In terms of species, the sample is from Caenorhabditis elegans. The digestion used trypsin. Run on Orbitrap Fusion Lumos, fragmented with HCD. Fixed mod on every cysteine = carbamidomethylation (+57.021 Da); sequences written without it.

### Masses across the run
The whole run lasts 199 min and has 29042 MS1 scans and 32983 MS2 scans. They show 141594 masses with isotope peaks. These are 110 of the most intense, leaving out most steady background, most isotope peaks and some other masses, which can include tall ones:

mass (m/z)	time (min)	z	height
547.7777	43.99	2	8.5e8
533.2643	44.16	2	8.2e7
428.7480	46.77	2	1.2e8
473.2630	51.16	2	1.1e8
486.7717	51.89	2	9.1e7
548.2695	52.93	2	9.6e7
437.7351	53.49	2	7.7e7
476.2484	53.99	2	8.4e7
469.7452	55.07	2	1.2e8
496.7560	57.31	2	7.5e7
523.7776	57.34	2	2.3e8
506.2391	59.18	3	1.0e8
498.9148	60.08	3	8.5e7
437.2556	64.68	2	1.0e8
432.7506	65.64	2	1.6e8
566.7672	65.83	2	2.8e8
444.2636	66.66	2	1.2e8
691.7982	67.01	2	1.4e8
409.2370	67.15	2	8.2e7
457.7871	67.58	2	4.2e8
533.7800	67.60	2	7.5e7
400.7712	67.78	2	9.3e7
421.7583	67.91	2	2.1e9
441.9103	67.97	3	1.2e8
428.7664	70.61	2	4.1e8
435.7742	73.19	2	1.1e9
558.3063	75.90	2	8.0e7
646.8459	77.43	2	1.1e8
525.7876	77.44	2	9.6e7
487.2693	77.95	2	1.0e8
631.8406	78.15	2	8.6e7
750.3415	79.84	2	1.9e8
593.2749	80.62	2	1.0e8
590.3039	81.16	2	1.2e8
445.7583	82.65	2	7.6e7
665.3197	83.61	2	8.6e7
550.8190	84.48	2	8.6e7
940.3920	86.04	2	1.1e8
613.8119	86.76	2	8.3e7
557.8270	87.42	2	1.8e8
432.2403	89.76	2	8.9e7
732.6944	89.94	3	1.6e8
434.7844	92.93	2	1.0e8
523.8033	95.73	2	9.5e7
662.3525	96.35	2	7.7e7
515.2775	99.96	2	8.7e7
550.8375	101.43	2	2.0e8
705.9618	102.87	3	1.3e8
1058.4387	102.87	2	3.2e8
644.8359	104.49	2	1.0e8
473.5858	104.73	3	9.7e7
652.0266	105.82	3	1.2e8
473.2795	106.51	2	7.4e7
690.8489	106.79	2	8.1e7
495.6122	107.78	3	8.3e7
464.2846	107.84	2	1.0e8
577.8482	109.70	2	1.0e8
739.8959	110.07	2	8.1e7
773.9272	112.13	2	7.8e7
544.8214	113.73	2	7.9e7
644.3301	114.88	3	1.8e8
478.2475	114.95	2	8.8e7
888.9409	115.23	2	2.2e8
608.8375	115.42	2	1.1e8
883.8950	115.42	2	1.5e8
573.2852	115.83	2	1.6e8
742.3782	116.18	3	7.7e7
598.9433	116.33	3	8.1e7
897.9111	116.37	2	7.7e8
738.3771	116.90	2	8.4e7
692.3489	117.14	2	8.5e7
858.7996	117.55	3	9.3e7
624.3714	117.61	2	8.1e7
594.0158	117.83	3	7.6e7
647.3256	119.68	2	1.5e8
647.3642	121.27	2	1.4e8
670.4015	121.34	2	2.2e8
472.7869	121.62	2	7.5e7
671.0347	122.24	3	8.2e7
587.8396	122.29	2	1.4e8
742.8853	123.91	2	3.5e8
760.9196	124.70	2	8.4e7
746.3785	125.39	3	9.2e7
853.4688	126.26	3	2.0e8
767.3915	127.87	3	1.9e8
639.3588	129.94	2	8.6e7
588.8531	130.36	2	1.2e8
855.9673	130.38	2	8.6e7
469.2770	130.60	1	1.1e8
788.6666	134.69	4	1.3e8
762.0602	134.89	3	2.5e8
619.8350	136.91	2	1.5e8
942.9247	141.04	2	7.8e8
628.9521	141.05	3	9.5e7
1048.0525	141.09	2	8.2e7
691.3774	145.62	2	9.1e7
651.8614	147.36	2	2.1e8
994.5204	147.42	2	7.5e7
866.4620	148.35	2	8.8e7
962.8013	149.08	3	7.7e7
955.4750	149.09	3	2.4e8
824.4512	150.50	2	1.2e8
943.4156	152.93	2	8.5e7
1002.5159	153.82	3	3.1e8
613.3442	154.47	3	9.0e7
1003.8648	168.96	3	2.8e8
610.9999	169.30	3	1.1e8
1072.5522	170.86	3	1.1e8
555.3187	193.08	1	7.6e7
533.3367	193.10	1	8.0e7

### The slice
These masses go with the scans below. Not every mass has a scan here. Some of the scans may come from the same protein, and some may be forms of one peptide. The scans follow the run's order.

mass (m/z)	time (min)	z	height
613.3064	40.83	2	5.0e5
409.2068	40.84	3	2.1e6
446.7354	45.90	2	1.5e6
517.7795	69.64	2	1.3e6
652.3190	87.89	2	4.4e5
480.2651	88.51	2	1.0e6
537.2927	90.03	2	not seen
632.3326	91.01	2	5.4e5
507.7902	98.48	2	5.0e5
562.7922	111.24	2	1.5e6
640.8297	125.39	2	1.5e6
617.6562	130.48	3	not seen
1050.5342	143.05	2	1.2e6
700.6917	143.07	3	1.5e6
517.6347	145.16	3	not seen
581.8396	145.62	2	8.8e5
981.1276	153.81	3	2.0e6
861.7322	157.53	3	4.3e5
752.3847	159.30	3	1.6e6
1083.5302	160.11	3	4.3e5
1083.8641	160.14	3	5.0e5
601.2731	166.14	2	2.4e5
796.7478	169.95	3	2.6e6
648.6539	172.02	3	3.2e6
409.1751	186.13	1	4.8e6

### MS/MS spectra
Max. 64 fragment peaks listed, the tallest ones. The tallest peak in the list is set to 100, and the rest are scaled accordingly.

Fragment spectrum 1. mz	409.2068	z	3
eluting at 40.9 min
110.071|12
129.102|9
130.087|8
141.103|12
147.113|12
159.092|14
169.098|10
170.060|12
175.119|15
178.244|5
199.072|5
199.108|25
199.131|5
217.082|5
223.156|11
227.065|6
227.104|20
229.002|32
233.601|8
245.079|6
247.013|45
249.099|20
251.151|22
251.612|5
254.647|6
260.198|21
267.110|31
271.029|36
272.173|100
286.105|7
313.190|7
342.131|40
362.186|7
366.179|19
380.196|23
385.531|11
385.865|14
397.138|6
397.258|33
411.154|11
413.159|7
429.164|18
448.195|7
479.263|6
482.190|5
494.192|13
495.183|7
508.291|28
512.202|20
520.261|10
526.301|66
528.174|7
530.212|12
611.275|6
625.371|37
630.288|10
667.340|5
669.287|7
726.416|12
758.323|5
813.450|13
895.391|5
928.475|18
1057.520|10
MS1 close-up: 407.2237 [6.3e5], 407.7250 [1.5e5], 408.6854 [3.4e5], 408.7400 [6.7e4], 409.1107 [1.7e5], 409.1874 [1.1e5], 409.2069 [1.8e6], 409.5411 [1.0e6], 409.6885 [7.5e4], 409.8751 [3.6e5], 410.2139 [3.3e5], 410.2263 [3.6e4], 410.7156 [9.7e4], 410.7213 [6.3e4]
Top candidate: APEDSTVEHIK, confident, 99%
Annotated peaks:
110.071 → imm. H
129.102 → y1-H2O
130.087 → y1-NH3
141.103 → a2
147.113 → y1
169.098 → b2
199.131 → y3 2+
254.647 → y4-H2O 2+
260.198 → y2
313.190 → y5 2+
342.131 → int PED
362.186 → int EHI-H2O
366.179 → int VEH
380.196 → int EHI
385.531 → y10 3+
385.865 → y10 3+ 13C
397.258 → y3
429.164 → int PEDS
479.263 → int VEHI
482.190 → b5-H2O
508.291 → y4-H2O
520.261 → y9-H2O 2+
526.301 → y4
530.212 → int PEDST
625.371 → y5
726.416 → y6
813.450 → y7
928.475 → y8
1057.520 → y9

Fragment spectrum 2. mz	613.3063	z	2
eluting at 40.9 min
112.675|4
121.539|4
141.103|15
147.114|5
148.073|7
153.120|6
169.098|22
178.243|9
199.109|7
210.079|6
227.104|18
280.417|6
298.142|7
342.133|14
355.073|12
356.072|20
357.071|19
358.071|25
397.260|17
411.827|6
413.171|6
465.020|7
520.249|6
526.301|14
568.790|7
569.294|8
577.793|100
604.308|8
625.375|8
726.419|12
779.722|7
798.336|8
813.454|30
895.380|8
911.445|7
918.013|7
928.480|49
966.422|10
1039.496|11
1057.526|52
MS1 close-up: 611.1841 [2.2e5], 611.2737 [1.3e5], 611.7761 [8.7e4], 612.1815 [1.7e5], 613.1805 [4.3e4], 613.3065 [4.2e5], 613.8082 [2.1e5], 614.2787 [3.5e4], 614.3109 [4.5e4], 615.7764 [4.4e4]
Same neutral mass as scan 1, in a different charge state and at about the same time. Recurring here: that scan's y1, y3, y4, y5, y6, y7, y8 and y9.
Top candidate: APEDSTVEHIK, confident, 99%
Annotated peaks:
141.103 → a2
147.114 → y1
169.098 → b2
199.109 → int PE-CO
227.104 → int PE
298.142 → b3
342.133 → int PED
397.260 → y3
413.171 → b4
526.301 → y4
568.790 → y10-H2O 2+
569.294 → y10-H2O 2+ 13C
577.793 → y10 2+
604.308 → precursor-H2O 2+
625.375 → y5
726.419 → y6
813.454 → y7
911.445 → y8-NH3
928.480 → y8
966.422 → b9
1057.526 → y9

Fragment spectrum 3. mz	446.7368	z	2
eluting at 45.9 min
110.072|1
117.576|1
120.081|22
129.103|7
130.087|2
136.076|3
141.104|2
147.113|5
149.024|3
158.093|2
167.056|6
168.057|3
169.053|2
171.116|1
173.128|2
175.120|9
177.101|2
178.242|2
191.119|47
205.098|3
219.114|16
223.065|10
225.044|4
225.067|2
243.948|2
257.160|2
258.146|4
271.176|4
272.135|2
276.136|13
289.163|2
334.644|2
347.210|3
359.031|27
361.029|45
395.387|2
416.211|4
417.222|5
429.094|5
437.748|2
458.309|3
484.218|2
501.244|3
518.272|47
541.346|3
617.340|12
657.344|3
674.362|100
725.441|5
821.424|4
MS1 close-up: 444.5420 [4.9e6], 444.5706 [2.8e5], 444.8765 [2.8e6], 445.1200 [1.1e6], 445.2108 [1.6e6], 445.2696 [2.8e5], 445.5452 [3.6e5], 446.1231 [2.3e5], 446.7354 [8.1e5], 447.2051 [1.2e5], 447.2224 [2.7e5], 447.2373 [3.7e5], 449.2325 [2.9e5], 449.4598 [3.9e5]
Top candidate: AFGVTQNR, confident, 99%
Annotated peaks:
120.081 → imm. F
158.093 → y1-NH3
175.120 → y1
177.101 → int FG-CO
191.119 → a2
205.098 → int FG
219.114 → b2
258.146 → int GVT
272.135 → y2-NH3
276.136 → b3
289.163 → y2
417.222 → y3
501.244 → y4-NH3
518.272 → y4
617.340 → y5
674.362 → y6
821.424 → y7

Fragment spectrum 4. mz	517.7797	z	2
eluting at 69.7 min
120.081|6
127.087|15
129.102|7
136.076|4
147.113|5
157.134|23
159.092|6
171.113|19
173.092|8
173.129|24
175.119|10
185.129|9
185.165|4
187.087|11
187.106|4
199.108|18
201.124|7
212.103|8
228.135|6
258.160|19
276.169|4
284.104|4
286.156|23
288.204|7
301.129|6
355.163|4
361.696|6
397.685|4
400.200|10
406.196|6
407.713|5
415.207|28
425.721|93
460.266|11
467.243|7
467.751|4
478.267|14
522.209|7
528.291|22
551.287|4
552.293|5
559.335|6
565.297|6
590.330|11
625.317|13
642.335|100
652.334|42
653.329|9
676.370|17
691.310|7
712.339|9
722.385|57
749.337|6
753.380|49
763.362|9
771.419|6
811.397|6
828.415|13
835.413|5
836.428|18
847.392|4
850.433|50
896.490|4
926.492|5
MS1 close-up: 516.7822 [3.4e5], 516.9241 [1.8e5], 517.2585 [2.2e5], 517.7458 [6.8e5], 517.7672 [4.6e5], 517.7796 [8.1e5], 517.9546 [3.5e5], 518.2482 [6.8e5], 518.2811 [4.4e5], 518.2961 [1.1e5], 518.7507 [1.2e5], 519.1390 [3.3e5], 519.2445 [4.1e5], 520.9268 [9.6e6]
Top candidate: ALPTSSPSFK, confident, 99%
Annotated peaks:
120.081 → imm. F
129.102 → y1-H2O
147.113 → y1
157.134 → a2
185.129 → b2
425.721 → y8 2+
478.267 → y4
565.297 → y5
652.334 → y6
753.380 → y7
850.433 → y8

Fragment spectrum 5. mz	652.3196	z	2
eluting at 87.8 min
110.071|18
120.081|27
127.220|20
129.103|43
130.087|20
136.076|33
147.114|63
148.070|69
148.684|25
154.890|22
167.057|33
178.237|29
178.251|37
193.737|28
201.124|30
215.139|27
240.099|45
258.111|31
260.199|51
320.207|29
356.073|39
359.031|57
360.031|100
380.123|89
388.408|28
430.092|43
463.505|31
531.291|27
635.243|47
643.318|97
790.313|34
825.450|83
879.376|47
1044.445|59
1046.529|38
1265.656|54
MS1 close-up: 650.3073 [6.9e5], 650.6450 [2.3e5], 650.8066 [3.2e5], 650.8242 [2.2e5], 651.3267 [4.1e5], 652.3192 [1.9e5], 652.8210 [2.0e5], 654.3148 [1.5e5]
Top candidate: EQEHEPFFIK, probable, 90%
Annotated peaks:
110.071 → imm. H
120.081 → imm. F
129.103 → y1-H2O
130.087 → y1-NH3
147.114 → y1
240.099 → b2-H2O
258.111 → b2
260.199 → y2
635.243 → b5-H2O
643.318 → precursor-H2O 2+
879.376 → b7-H2O
1044.445 → b8
1046.529 → y8

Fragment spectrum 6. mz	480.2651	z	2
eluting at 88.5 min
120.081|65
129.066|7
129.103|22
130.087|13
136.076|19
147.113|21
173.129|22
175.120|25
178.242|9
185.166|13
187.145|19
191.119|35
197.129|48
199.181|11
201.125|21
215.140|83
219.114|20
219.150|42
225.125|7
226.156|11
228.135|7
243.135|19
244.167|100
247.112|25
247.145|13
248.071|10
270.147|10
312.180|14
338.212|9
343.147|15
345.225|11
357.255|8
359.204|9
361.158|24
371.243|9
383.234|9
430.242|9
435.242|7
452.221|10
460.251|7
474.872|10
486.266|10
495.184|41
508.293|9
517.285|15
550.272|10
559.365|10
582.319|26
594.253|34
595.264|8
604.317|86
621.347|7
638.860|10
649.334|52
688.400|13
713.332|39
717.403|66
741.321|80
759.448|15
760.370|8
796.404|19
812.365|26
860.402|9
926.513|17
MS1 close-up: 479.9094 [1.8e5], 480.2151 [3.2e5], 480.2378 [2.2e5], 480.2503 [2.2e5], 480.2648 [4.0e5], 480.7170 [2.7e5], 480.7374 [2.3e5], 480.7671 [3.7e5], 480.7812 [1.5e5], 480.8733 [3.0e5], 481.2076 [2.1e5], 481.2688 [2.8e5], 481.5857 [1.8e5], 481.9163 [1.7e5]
Top candidate: EILSCIPK, confident, 99%
Annotated peaks:
129.103 → y1-H2O
130.087 → y1-NH3
147.113 → y1
215.140 → a2
225.125 → b2-H2O
226.156 → y2-H2O
243.135 → b2
244.167 → y2
338.212 → b3-H2O
343.147 → int LSC-H2O
357.255 → y3
359.204 → y6 2+
361.158 → int LSC
517.285 → y4
604.317 → y5
717.403 → y6

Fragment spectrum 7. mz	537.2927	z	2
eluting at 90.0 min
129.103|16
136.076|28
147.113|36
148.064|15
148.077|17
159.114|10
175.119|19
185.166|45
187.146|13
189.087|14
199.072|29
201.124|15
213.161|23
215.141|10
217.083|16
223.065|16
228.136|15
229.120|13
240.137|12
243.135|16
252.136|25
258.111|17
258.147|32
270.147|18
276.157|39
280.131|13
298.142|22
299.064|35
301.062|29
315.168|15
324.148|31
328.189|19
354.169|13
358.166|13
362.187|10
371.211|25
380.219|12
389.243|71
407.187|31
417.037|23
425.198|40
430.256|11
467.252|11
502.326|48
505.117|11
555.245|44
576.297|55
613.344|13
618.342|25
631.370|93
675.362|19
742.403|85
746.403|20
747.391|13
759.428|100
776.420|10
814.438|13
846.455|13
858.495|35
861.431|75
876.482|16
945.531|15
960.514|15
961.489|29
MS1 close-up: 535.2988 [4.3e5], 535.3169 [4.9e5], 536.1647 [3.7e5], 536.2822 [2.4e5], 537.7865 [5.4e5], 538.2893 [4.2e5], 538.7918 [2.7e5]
Top candidate: LVDAVGALCR, confident, 99%
Annotated peaks:
175.119 → y1
185.166 → a2
213.161 → b2
328.189 → b3
576.297 → y5
675.362 → y6
746.403 → y7
861.431 → y8

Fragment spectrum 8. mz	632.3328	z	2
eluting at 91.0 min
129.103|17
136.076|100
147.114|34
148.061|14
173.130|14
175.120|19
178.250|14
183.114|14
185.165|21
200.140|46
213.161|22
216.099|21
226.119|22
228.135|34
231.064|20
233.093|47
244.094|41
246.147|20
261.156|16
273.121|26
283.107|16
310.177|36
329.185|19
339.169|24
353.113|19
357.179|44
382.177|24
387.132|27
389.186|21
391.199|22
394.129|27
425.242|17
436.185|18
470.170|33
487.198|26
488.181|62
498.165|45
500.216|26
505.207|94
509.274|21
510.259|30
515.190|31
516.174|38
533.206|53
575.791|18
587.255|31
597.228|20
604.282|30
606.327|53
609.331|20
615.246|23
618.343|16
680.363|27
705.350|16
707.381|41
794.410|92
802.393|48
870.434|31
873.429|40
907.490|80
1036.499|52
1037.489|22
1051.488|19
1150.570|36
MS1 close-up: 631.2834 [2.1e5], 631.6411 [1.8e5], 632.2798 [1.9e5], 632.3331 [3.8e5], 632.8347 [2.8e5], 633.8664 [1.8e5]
Top candidate: LDQIQKDFEK, probable, 90%
Annotated peaks:
129.103 → y1-H2O
147.114 → y1
329.185 → a3
339.169 → b3-H2O
357.179 → b3
509.274 → y8-H2O 2+
575.791 → y9 2+
794.410 → y6
907.490 → y7
1150.570 → y9

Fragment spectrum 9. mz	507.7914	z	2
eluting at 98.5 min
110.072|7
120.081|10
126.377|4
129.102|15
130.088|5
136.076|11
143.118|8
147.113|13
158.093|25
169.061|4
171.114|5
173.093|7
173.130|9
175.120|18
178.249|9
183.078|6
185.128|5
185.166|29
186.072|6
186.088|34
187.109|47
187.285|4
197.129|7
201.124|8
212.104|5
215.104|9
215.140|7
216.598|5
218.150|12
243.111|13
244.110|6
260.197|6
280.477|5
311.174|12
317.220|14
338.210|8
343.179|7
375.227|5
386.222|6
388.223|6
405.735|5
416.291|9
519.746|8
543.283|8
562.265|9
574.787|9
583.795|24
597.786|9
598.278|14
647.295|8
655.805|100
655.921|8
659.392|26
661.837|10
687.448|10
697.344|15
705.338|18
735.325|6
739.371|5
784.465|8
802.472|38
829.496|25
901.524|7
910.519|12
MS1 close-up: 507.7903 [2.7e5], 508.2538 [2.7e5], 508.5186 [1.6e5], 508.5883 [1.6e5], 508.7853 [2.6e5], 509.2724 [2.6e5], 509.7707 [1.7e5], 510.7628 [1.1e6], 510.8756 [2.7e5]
Top candidate: NAGIGWVVAK, confident, 99%
Annotated peaks:
129.102 → y1-H2O
130.088 → y1-NH3
147.113 → y1
158.093 → a2
169.061 → b2-NH3
186.088 → b2
201.124 → y2-NH3
218.150 → y2
243.111 → b3
317.220 → y3
343.179 → int GWV
416.291 → y4
659.392 → y6
829.496 → y8

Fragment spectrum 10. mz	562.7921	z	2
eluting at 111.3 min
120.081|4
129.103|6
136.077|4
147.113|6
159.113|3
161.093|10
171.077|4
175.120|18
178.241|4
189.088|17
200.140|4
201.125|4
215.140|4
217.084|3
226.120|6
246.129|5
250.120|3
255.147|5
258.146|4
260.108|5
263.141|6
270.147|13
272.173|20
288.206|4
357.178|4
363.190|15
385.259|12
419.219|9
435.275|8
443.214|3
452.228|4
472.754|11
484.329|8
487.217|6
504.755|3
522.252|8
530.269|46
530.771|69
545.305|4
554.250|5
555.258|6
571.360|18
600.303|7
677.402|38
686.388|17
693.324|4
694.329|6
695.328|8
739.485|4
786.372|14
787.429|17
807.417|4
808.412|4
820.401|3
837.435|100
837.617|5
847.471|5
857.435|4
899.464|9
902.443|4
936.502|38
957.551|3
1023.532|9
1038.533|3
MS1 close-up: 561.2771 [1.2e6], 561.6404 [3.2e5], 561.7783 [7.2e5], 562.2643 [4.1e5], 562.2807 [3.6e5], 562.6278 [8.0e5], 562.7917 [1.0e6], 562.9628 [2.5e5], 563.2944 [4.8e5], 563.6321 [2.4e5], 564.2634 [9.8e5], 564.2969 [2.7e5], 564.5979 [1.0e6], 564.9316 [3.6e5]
Top candidate: TSVCLEFIR, confident, 99%
Annotated peaks:
120.081 → imm. F
161.093 → a2
171.077 → b2-H2O
175.120 → y1
189.088 → b2
270.147 → b3-H2O
288.206 → y2
419.219 → y6 2+
435.275 → y3
677.402 → y5
820.401 → y6-NH3
837.435 → y6
936.502 → y7
1023.532 → y8

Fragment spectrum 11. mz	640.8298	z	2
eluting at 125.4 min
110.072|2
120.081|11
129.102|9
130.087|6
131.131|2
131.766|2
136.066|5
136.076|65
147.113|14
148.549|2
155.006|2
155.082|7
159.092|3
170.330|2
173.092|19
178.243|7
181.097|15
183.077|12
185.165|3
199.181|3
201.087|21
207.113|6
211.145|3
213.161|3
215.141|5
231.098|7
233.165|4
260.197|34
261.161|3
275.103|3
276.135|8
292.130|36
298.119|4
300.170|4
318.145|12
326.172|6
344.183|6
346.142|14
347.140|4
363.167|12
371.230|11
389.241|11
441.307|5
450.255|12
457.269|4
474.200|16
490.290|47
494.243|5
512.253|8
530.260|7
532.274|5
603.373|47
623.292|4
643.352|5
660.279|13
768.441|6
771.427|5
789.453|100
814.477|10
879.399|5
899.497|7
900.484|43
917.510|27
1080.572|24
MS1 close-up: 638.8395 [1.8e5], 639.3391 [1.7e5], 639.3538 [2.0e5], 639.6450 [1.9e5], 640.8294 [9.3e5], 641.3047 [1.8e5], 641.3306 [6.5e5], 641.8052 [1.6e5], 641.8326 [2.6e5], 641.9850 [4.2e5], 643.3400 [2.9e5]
Top candidate: EAYQWLTELK, confident, 99%
Annotated peaks:
129.102 → y1-H2O
130.087 → y1-NH3
136.076 → imm. Y
147.113 → y1
159.092 → imm. W
173.092 → a2
183.077 → b2-H2O
201.087 → b2
215.141 → int LT
231.098 → int TE
260.197 → y2
292.130 → int YQ
300.170 → int WL
326.172 → int LTE-H2O
344.183 → int LTE
346.142 → b3-H2O
363.167 → int AYQ
371.230 → y3-H2O
389.241 → y3
450.255 → y7-H2O 2+
457.269 → int LTEL
474.200 → b4-H2O
490.290 → y4
530.260 → int WLTE
532.274 → y8-NH3 2+
603.373 → y5
660.279 → b5-H2O
789.453 → y6
899.497 → y7-H2O
900.484 → y7-NH3
917.510 → y7
1080.572 → y8

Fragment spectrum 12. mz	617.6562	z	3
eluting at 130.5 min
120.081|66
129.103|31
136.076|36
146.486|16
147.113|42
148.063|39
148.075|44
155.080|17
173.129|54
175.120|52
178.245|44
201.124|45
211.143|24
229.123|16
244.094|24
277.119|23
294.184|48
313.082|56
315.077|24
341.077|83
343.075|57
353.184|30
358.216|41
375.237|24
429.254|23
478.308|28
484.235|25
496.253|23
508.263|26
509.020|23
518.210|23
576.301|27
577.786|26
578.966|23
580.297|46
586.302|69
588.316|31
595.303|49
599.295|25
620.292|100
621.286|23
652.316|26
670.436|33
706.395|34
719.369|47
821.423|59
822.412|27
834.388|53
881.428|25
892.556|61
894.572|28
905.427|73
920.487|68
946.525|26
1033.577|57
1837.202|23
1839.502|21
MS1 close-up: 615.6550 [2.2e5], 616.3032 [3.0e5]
Top candidate: KLPLFAFEADVTDQEK, probable, 90%
Annotated peaks:
120.081 → imm. F
129.103 → y1-H2O
147.113 → y1
358.216 → int PLF
429.254 → int PLFA
620.292 → y5
670.436 → b6
719.369 → y6
834.388 → y7
905.427 → y8

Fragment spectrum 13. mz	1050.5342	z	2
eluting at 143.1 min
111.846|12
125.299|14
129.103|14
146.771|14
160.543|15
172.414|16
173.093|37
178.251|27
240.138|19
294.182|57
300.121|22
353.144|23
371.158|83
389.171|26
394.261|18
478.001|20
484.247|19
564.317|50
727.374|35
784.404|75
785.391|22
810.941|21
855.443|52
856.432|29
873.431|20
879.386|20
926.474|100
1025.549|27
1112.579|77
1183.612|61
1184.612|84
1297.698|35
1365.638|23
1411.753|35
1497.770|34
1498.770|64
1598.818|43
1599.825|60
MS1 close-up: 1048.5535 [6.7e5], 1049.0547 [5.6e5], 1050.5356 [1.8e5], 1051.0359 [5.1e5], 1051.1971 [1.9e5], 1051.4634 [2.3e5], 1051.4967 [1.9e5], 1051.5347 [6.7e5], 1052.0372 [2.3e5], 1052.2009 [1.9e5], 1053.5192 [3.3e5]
Top candidate: ATESITSNLASVAAGYGNVFK, confident, 99%
Annotated peaks:
129.103 → y1-H2O
173.093 → b2
294.182 → y2
371.158 → b4-H2O
389.171 → b4
484.247 → b5-H2O
564.317 → y5
727.374 → y6
784.404 → y7
855.443 → y8
926.474 → y9
1025.549 → y10
1112.579 → y11
1183.612 → y12
1184.612 → y12 13C
1497.770 → y15
1598.818 → y16
1599.825 → y16 13C

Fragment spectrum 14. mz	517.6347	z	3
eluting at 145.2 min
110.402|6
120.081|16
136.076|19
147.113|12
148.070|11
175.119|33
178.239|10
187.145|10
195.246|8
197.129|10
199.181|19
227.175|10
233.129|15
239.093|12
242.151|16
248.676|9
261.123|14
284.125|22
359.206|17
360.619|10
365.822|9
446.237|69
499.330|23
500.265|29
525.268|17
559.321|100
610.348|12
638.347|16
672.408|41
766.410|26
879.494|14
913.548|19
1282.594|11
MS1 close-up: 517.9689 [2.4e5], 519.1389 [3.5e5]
Top candidate: LQPADIGALILSPSR, confident, 99%
Annotated peaks:
175.119 → y1
199.181 → int LI-CO
227.175 → int LI
242.151 → b2
284.125 → int PAD
359.206 → y3
446.237 → y4
525.268 → b5
559.321 → y5
638.347 → b6
672.408 → y6
766.410 → b8
879.494 → b9
913.548 → y9

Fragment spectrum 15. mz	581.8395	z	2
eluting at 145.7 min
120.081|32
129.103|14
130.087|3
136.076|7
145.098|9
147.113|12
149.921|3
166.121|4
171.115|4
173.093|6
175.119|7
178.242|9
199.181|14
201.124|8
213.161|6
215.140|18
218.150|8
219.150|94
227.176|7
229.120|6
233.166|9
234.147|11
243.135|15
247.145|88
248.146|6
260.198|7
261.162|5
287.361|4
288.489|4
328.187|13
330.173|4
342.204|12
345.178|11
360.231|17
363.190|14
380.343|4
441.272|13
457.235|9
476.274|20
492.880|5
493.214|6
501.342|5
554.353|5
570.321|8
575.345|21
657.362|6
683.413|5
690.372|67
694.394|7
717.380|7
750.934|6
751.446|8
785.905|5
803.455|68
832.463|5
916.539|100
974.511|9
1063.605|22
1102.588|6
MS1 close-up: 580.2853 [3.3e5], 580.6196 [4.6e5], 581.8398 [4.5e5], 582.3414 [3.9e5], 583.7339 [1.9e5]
Top candidate: VFLIDVLESK, confident, 99%
Annotated peaks:
120.081 → imm. F
129.103 → y1-H2O
130.087 → y1-NH3
147.113 → y1
199.181 → int LI-CO
201.124 → int ID-CO
213.161 → int VL
215.140 → int LE-CO
219.150 → a2
227.176 → int LI
229.120 → int ID
233.166 → int FL-CO
234.147 → y2
243.135 → int LE
247.145 → b2
261.162 → int FL
328.187 → int IDV
342.204 → int LID
345.178 → y3-H2O
360.231 → b3
363.190 → y3
441.272 → int LIDV
457.235 → int DVLE
476.274 → y4
575.345 → y5
690.372 → y6
803.455 → y7
916.539 → y8
1063.605 → y9

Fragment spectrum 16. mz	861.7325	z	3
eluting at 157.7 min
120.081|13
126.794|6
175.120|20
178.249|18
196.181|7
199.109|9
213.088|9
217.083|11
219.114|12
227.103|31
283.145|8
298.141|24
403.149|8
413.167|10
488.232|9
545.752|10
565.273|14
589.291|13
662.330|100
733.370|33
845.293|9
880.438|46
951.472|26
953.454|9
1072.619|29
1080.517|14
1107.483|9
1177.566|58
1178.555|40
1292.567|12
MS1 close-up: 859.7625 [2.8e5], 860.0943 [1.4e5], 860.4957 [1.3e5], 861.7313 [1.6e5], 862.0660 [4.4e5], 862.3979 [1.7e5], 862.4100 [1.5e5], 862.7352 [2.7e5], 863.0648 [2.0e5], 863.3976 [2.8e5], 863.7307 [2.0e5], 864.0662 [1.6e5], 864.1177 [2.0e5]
Top candidate: SEADLGQCFVAIDPEAFAPGFADR, confident, 99%
Annotated peaks:
120.081 → imm. F
175.120 → y1
199.109 → int PE-CO
213.088 → int DP
217.083 → b2
219.114 → int AF
227.103 → int PE
283.145 → y5 2+
298.141 → int PEA
403.149 → b4
413.167 → int DPEA
565.273 → y5
589.291 → y11 2+
662.330 → y6
733.370 → y7
880.438 → y8
951.472 → y9
1080.517 → y10
1107.483 → b10
1177.566 → y11

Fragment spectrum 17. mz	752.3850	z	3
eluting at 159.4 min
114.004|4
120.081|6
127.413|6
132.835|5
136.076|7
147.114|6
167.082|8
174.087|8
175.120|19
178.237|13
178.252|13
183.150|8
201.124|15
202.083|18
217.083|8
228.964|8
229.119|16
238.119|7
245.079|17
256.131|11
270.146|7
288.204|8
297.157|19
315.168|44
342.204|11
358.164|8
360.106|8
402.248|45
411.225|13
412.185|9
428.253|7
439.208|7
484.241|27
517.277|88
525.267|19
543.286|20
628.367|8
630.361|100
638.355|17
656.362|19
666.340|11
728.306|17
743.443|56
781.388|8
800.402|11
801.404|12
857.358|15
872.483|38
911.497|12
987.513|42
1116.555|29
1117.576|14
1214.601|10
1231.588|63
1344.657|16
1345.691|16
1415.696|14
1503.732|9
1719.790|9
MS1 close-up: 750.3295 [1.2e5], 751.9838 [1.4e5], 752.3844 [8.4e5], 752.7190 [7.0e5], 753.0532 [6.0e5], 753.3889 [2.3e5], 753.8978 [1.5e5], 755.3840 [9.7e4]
Top candidate: NSILDLPSALDEDELIDNIR, confident, 99%
Annotated peaks:
174.087 → a2
175.120 → y1
201.124 → int SI
202.083 → b2
217.083 → int DE-CO
229.119 → int LD
238.119 → int PSA-H2O
245.079 → int DE
256.131 → int PSA
288.204 → y2
297.157 → b3-H2O
315.168 → b3
342.204 → int ILD
358.164 → int LDE
360.106 → int DED
402.248 → y3
411.225 → b4-NH3
428.253 → b4
484.241 → int PSALD
517.277 → y4
525.267 → b5-H2O
543.286 → b5
628.367 → a6
630.361 → y5
638.355 → b6-H2O
656.362 → b6
743.443 → y6
800.402 → y14 2+
872.483 → y7
911.497 → b9
987.513 → y8
1116.555 → y9
1231.588 → y10
1344.657 → y11
1415.696 → y12

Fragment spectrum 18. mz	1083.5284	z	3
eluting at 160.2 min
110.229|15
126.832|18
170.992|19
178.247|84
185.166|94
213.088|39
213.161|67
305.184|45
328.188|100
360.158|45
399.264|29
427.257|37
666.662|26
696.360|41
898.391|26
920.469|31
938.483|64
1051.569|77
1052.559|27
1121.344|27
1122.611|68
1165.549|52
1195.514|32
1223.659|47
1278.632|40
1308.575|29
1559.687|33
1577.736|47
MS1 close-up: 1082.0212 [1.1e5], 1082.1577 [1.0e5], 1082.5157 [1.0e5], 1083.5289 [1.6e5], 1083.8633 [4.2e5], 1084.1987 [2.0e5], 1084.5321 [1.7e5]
Top candidate: VIDVVDEEEHIESTPDFATAIELYEVASK, probable, 90%
Annotated peaks:
185.166 → a2
213.088 → int PD
213.161 → b2
305.184 → y3
328.188 → b3
360.158 → int PDF
399.264 → a4
427.257 → b4
696.360 → y6
938.483 → y8
1051.569 → y9
1122.611 → y10
1165.549 → b10
1223.659 → y11
1278.632 → b11
1577.736 → b14-H2O

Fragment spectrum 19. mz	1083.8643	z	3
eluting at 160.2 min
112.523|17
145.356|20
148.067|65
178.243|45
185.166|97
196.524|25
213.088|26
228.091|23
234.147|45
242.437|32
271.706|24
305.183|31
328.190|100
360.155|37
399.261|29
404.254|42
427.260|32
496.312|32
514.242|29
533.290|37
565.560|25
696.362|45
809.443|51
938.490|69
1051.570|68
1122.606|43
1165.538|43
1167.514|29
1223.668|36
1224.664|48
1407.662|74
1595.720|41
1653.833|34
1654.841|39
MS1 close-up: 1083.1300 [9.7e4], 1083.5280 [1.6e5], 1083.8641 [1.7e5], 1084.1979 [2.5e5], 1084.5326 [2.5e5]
Top candidate: VIDVVDEEEHIESTPDFATAIELYEVASK via the M+1 peak, confident, 99%
Annotated peaks:
185.166 → a2
213.088 → int PD
234.147 → y2
305.183 → y3
328.190 → b3
360.155 → int PDF
399.261 → a4
404.254 → y4
427.260 → b4
533.290 → y5
696.362 → y6
809.443 → y7
938.490 → y8
1051.570 → y9
1122.606 → y10
1165.538 → b10
1223.668 → y11
1224.664 → y11 13C
1407.662 → b12
1595.720 → b14
1653.833 → y15
1654.841 → y15 13C

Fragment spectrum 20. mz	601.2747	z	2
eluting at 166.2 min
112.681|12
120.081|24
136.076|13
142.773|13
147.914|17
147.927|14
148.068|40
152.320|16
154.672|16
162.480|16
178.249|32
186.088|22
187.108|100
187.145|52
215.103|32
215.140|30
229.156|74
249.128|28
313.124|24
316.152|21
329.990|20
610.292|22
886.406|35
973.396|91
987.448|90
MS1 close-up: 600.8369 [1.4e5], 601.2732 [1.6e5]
Top candidate: no peptide assigned

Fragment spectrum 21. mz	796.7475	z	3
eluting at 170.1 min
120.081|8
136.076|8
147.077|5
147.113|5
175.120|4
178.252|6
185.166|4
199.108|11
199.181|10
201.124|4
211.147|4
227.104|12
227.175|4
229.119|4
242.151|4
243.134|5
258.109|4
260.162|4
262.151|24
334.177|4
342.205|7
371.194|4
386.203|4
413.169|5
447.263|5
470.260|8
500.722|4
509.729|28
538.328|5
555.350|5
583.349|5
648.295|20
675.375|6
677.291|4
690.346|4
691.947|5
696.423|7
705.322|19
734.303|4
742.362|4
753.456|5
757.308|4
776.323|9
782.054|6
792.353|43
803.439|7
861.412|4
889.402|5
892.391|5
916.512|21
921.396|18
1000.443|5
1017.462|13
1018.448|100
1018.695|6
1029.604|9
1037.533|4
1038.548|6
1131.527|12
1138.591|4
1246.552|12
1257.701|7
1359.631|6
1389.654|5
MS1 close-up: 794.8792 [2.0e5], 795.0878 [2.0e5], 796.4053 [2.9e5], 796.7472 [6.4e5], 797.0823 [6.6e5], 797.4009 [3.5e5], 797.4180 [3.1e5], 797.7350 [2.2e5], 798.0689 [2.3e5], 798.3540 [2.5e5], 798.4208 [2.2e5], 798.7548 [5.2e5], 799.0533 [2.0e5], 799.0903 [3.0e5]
Top candidate: LIGEAVLGYILDLPESGPSSDSR, confident, 99%
Annotated peaks:
136.076 → imm. Y
175.120 → y1
199.108 → int PE-CO
199.181 → a2
201.124 → int LD-CO
211.147 → int LP
227.104 → int PE
227.175 → b2
229.119 → int LD
258.109 → int GEA
262.151 → y2
334.177 → int LGY
342.205 → int ILD
371.194 → int IGEA
447.263 → int LGYI
500.722 → y10-H2O 2+
509.729 → y10 2+
555.350 → a6
583.349 → b6
648.295 → y6
696.423 → b7
705.322 → y7
753.456 → b8
792.353 → y8
916.512 → b9
921.396 → y9
1000.443 → y10-H2O
1018.448 → y10
1029.604 → b10
1131.527 → y11
1246.552 → y12
1257.701 → b12
1359.631 → y13

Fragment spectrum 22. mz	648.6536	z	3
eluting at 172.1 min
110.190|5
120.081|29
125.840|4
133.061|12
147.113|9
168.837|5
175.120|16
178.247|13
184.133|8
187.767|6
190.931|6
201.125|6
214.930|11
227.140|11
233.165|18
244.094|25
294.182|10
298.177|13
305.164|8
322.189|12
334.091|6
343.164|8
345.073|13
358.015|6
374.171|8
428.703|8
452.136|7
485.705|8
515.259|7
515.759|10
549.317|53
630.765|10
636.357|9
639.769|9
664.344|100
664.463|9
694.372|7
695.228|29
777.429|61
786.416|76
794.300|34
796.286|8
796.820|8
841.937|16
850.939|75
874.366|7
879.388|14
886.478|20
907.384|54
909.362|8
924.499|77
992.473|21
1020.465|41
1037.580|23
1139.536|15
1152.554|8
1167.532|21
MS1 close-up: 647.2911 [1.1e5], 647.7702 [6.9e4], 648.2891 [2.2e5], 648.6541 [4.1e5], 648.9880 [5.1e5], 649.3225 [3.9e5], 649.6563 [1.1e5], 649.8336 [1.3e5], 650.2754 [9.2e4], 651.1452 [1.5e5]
Top candidate: no confident match

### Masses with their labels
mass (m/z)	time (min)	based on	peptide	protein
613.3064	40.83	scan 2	APEDSTVEHIK	mccc-1
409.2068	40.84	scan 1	APEDSTVEHIK	mccc-1
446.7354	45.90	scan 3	AFGVTQNR	nra-2
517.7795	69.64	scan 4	ALPTSSPSFK	Malate dehydrogenase (G5EDW8)
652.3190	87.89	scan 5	EQEHEPFFIK	fat-4
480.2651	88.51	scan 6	EILSCIPK	ZK512.2
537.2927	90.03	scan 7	LVDAVGALCR	pfas-1
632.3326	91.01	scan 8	LDQIQKDFEK	pfas-1
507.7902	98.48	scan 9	NAGIGWVVAK	Malate dehydrogenase (G5EDW8)
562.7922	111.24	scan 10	TSVCLEFIR	ZK512.2
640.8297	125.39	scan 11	EAYQWLTELK	fat-4
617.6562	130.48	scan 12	KLPLFAFEADVTDQEK	csn-6
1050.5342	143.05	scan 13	ATESITSNLASVAAGYGNVFK	nra-2
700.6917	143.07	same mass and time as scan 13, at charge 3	ATESITSNLASVAAGYGNVFK	nra-2
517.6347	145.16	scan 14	LQPADIGALILSPSR	ZK512.2
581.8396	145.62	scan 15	VFLIDVLESK	pfas-1
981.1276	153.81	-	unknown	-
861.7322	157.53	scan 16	SEADLGQCFVAIDPEAFAPGFADR	Malate dehydrogenase (G5EDW8)
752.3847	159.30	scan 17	NSILDLPSALDEDELIDNIR	nra-2
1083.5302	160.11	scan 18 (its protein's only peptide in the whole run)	VIDVVDEEEHIESTPDFATAIELYEVASK	eif-2bbeta (rests on one peptide)
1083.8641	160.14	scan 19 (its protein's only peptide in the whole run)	VIDVVDEEEHIESTPDFATAIELYEVASK via the M+1 peak	eif-2bbeta (rests on one peptide)
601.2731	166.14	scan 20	unknown	-
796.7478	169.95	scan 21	LIGEAVLGYILDLPESGPSSDSR	nra-2
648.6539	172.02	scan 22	unknown	-
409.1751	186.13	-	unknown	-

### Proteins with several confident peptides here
- Scans 3, 13, 17 and 21: 4 peptides of Nicalin (nra-2, A5JYX8). These scans cover residues 398-440, 477-497 and 507-514 of its 563 residues.
- Scans 4, 9 and 16: 3 peptides of Malate dehydrogenase (CELE_VF13D12L.3, G5EDW8). These scans cover residues 149-158, 311-334 and 344-353 of its 400 residues.
- Scans 5 and 11: 2 peptides of Delta(5) fatty acid desaturase fat-4 (fat-4, G5EG11). These scans cover residues 5-14 and 57-66 of its 447 residues.
- Scans 6, 10 and 14: 3 peptides of Probable ATP-dependent RNA helicase DDX55 homolog (ZK512.2, P34640). These scans cover residues 76-90, 182-189 and 245-253 of its 578 residues.
- Scans 7, 8 and 15: 3 peptides of Probable phosphoribosylformylglycinamidine synthase (pfas-1, Q19311). These scans cover residues 18-27, 162-171 and 756-765 of its 1324 residues.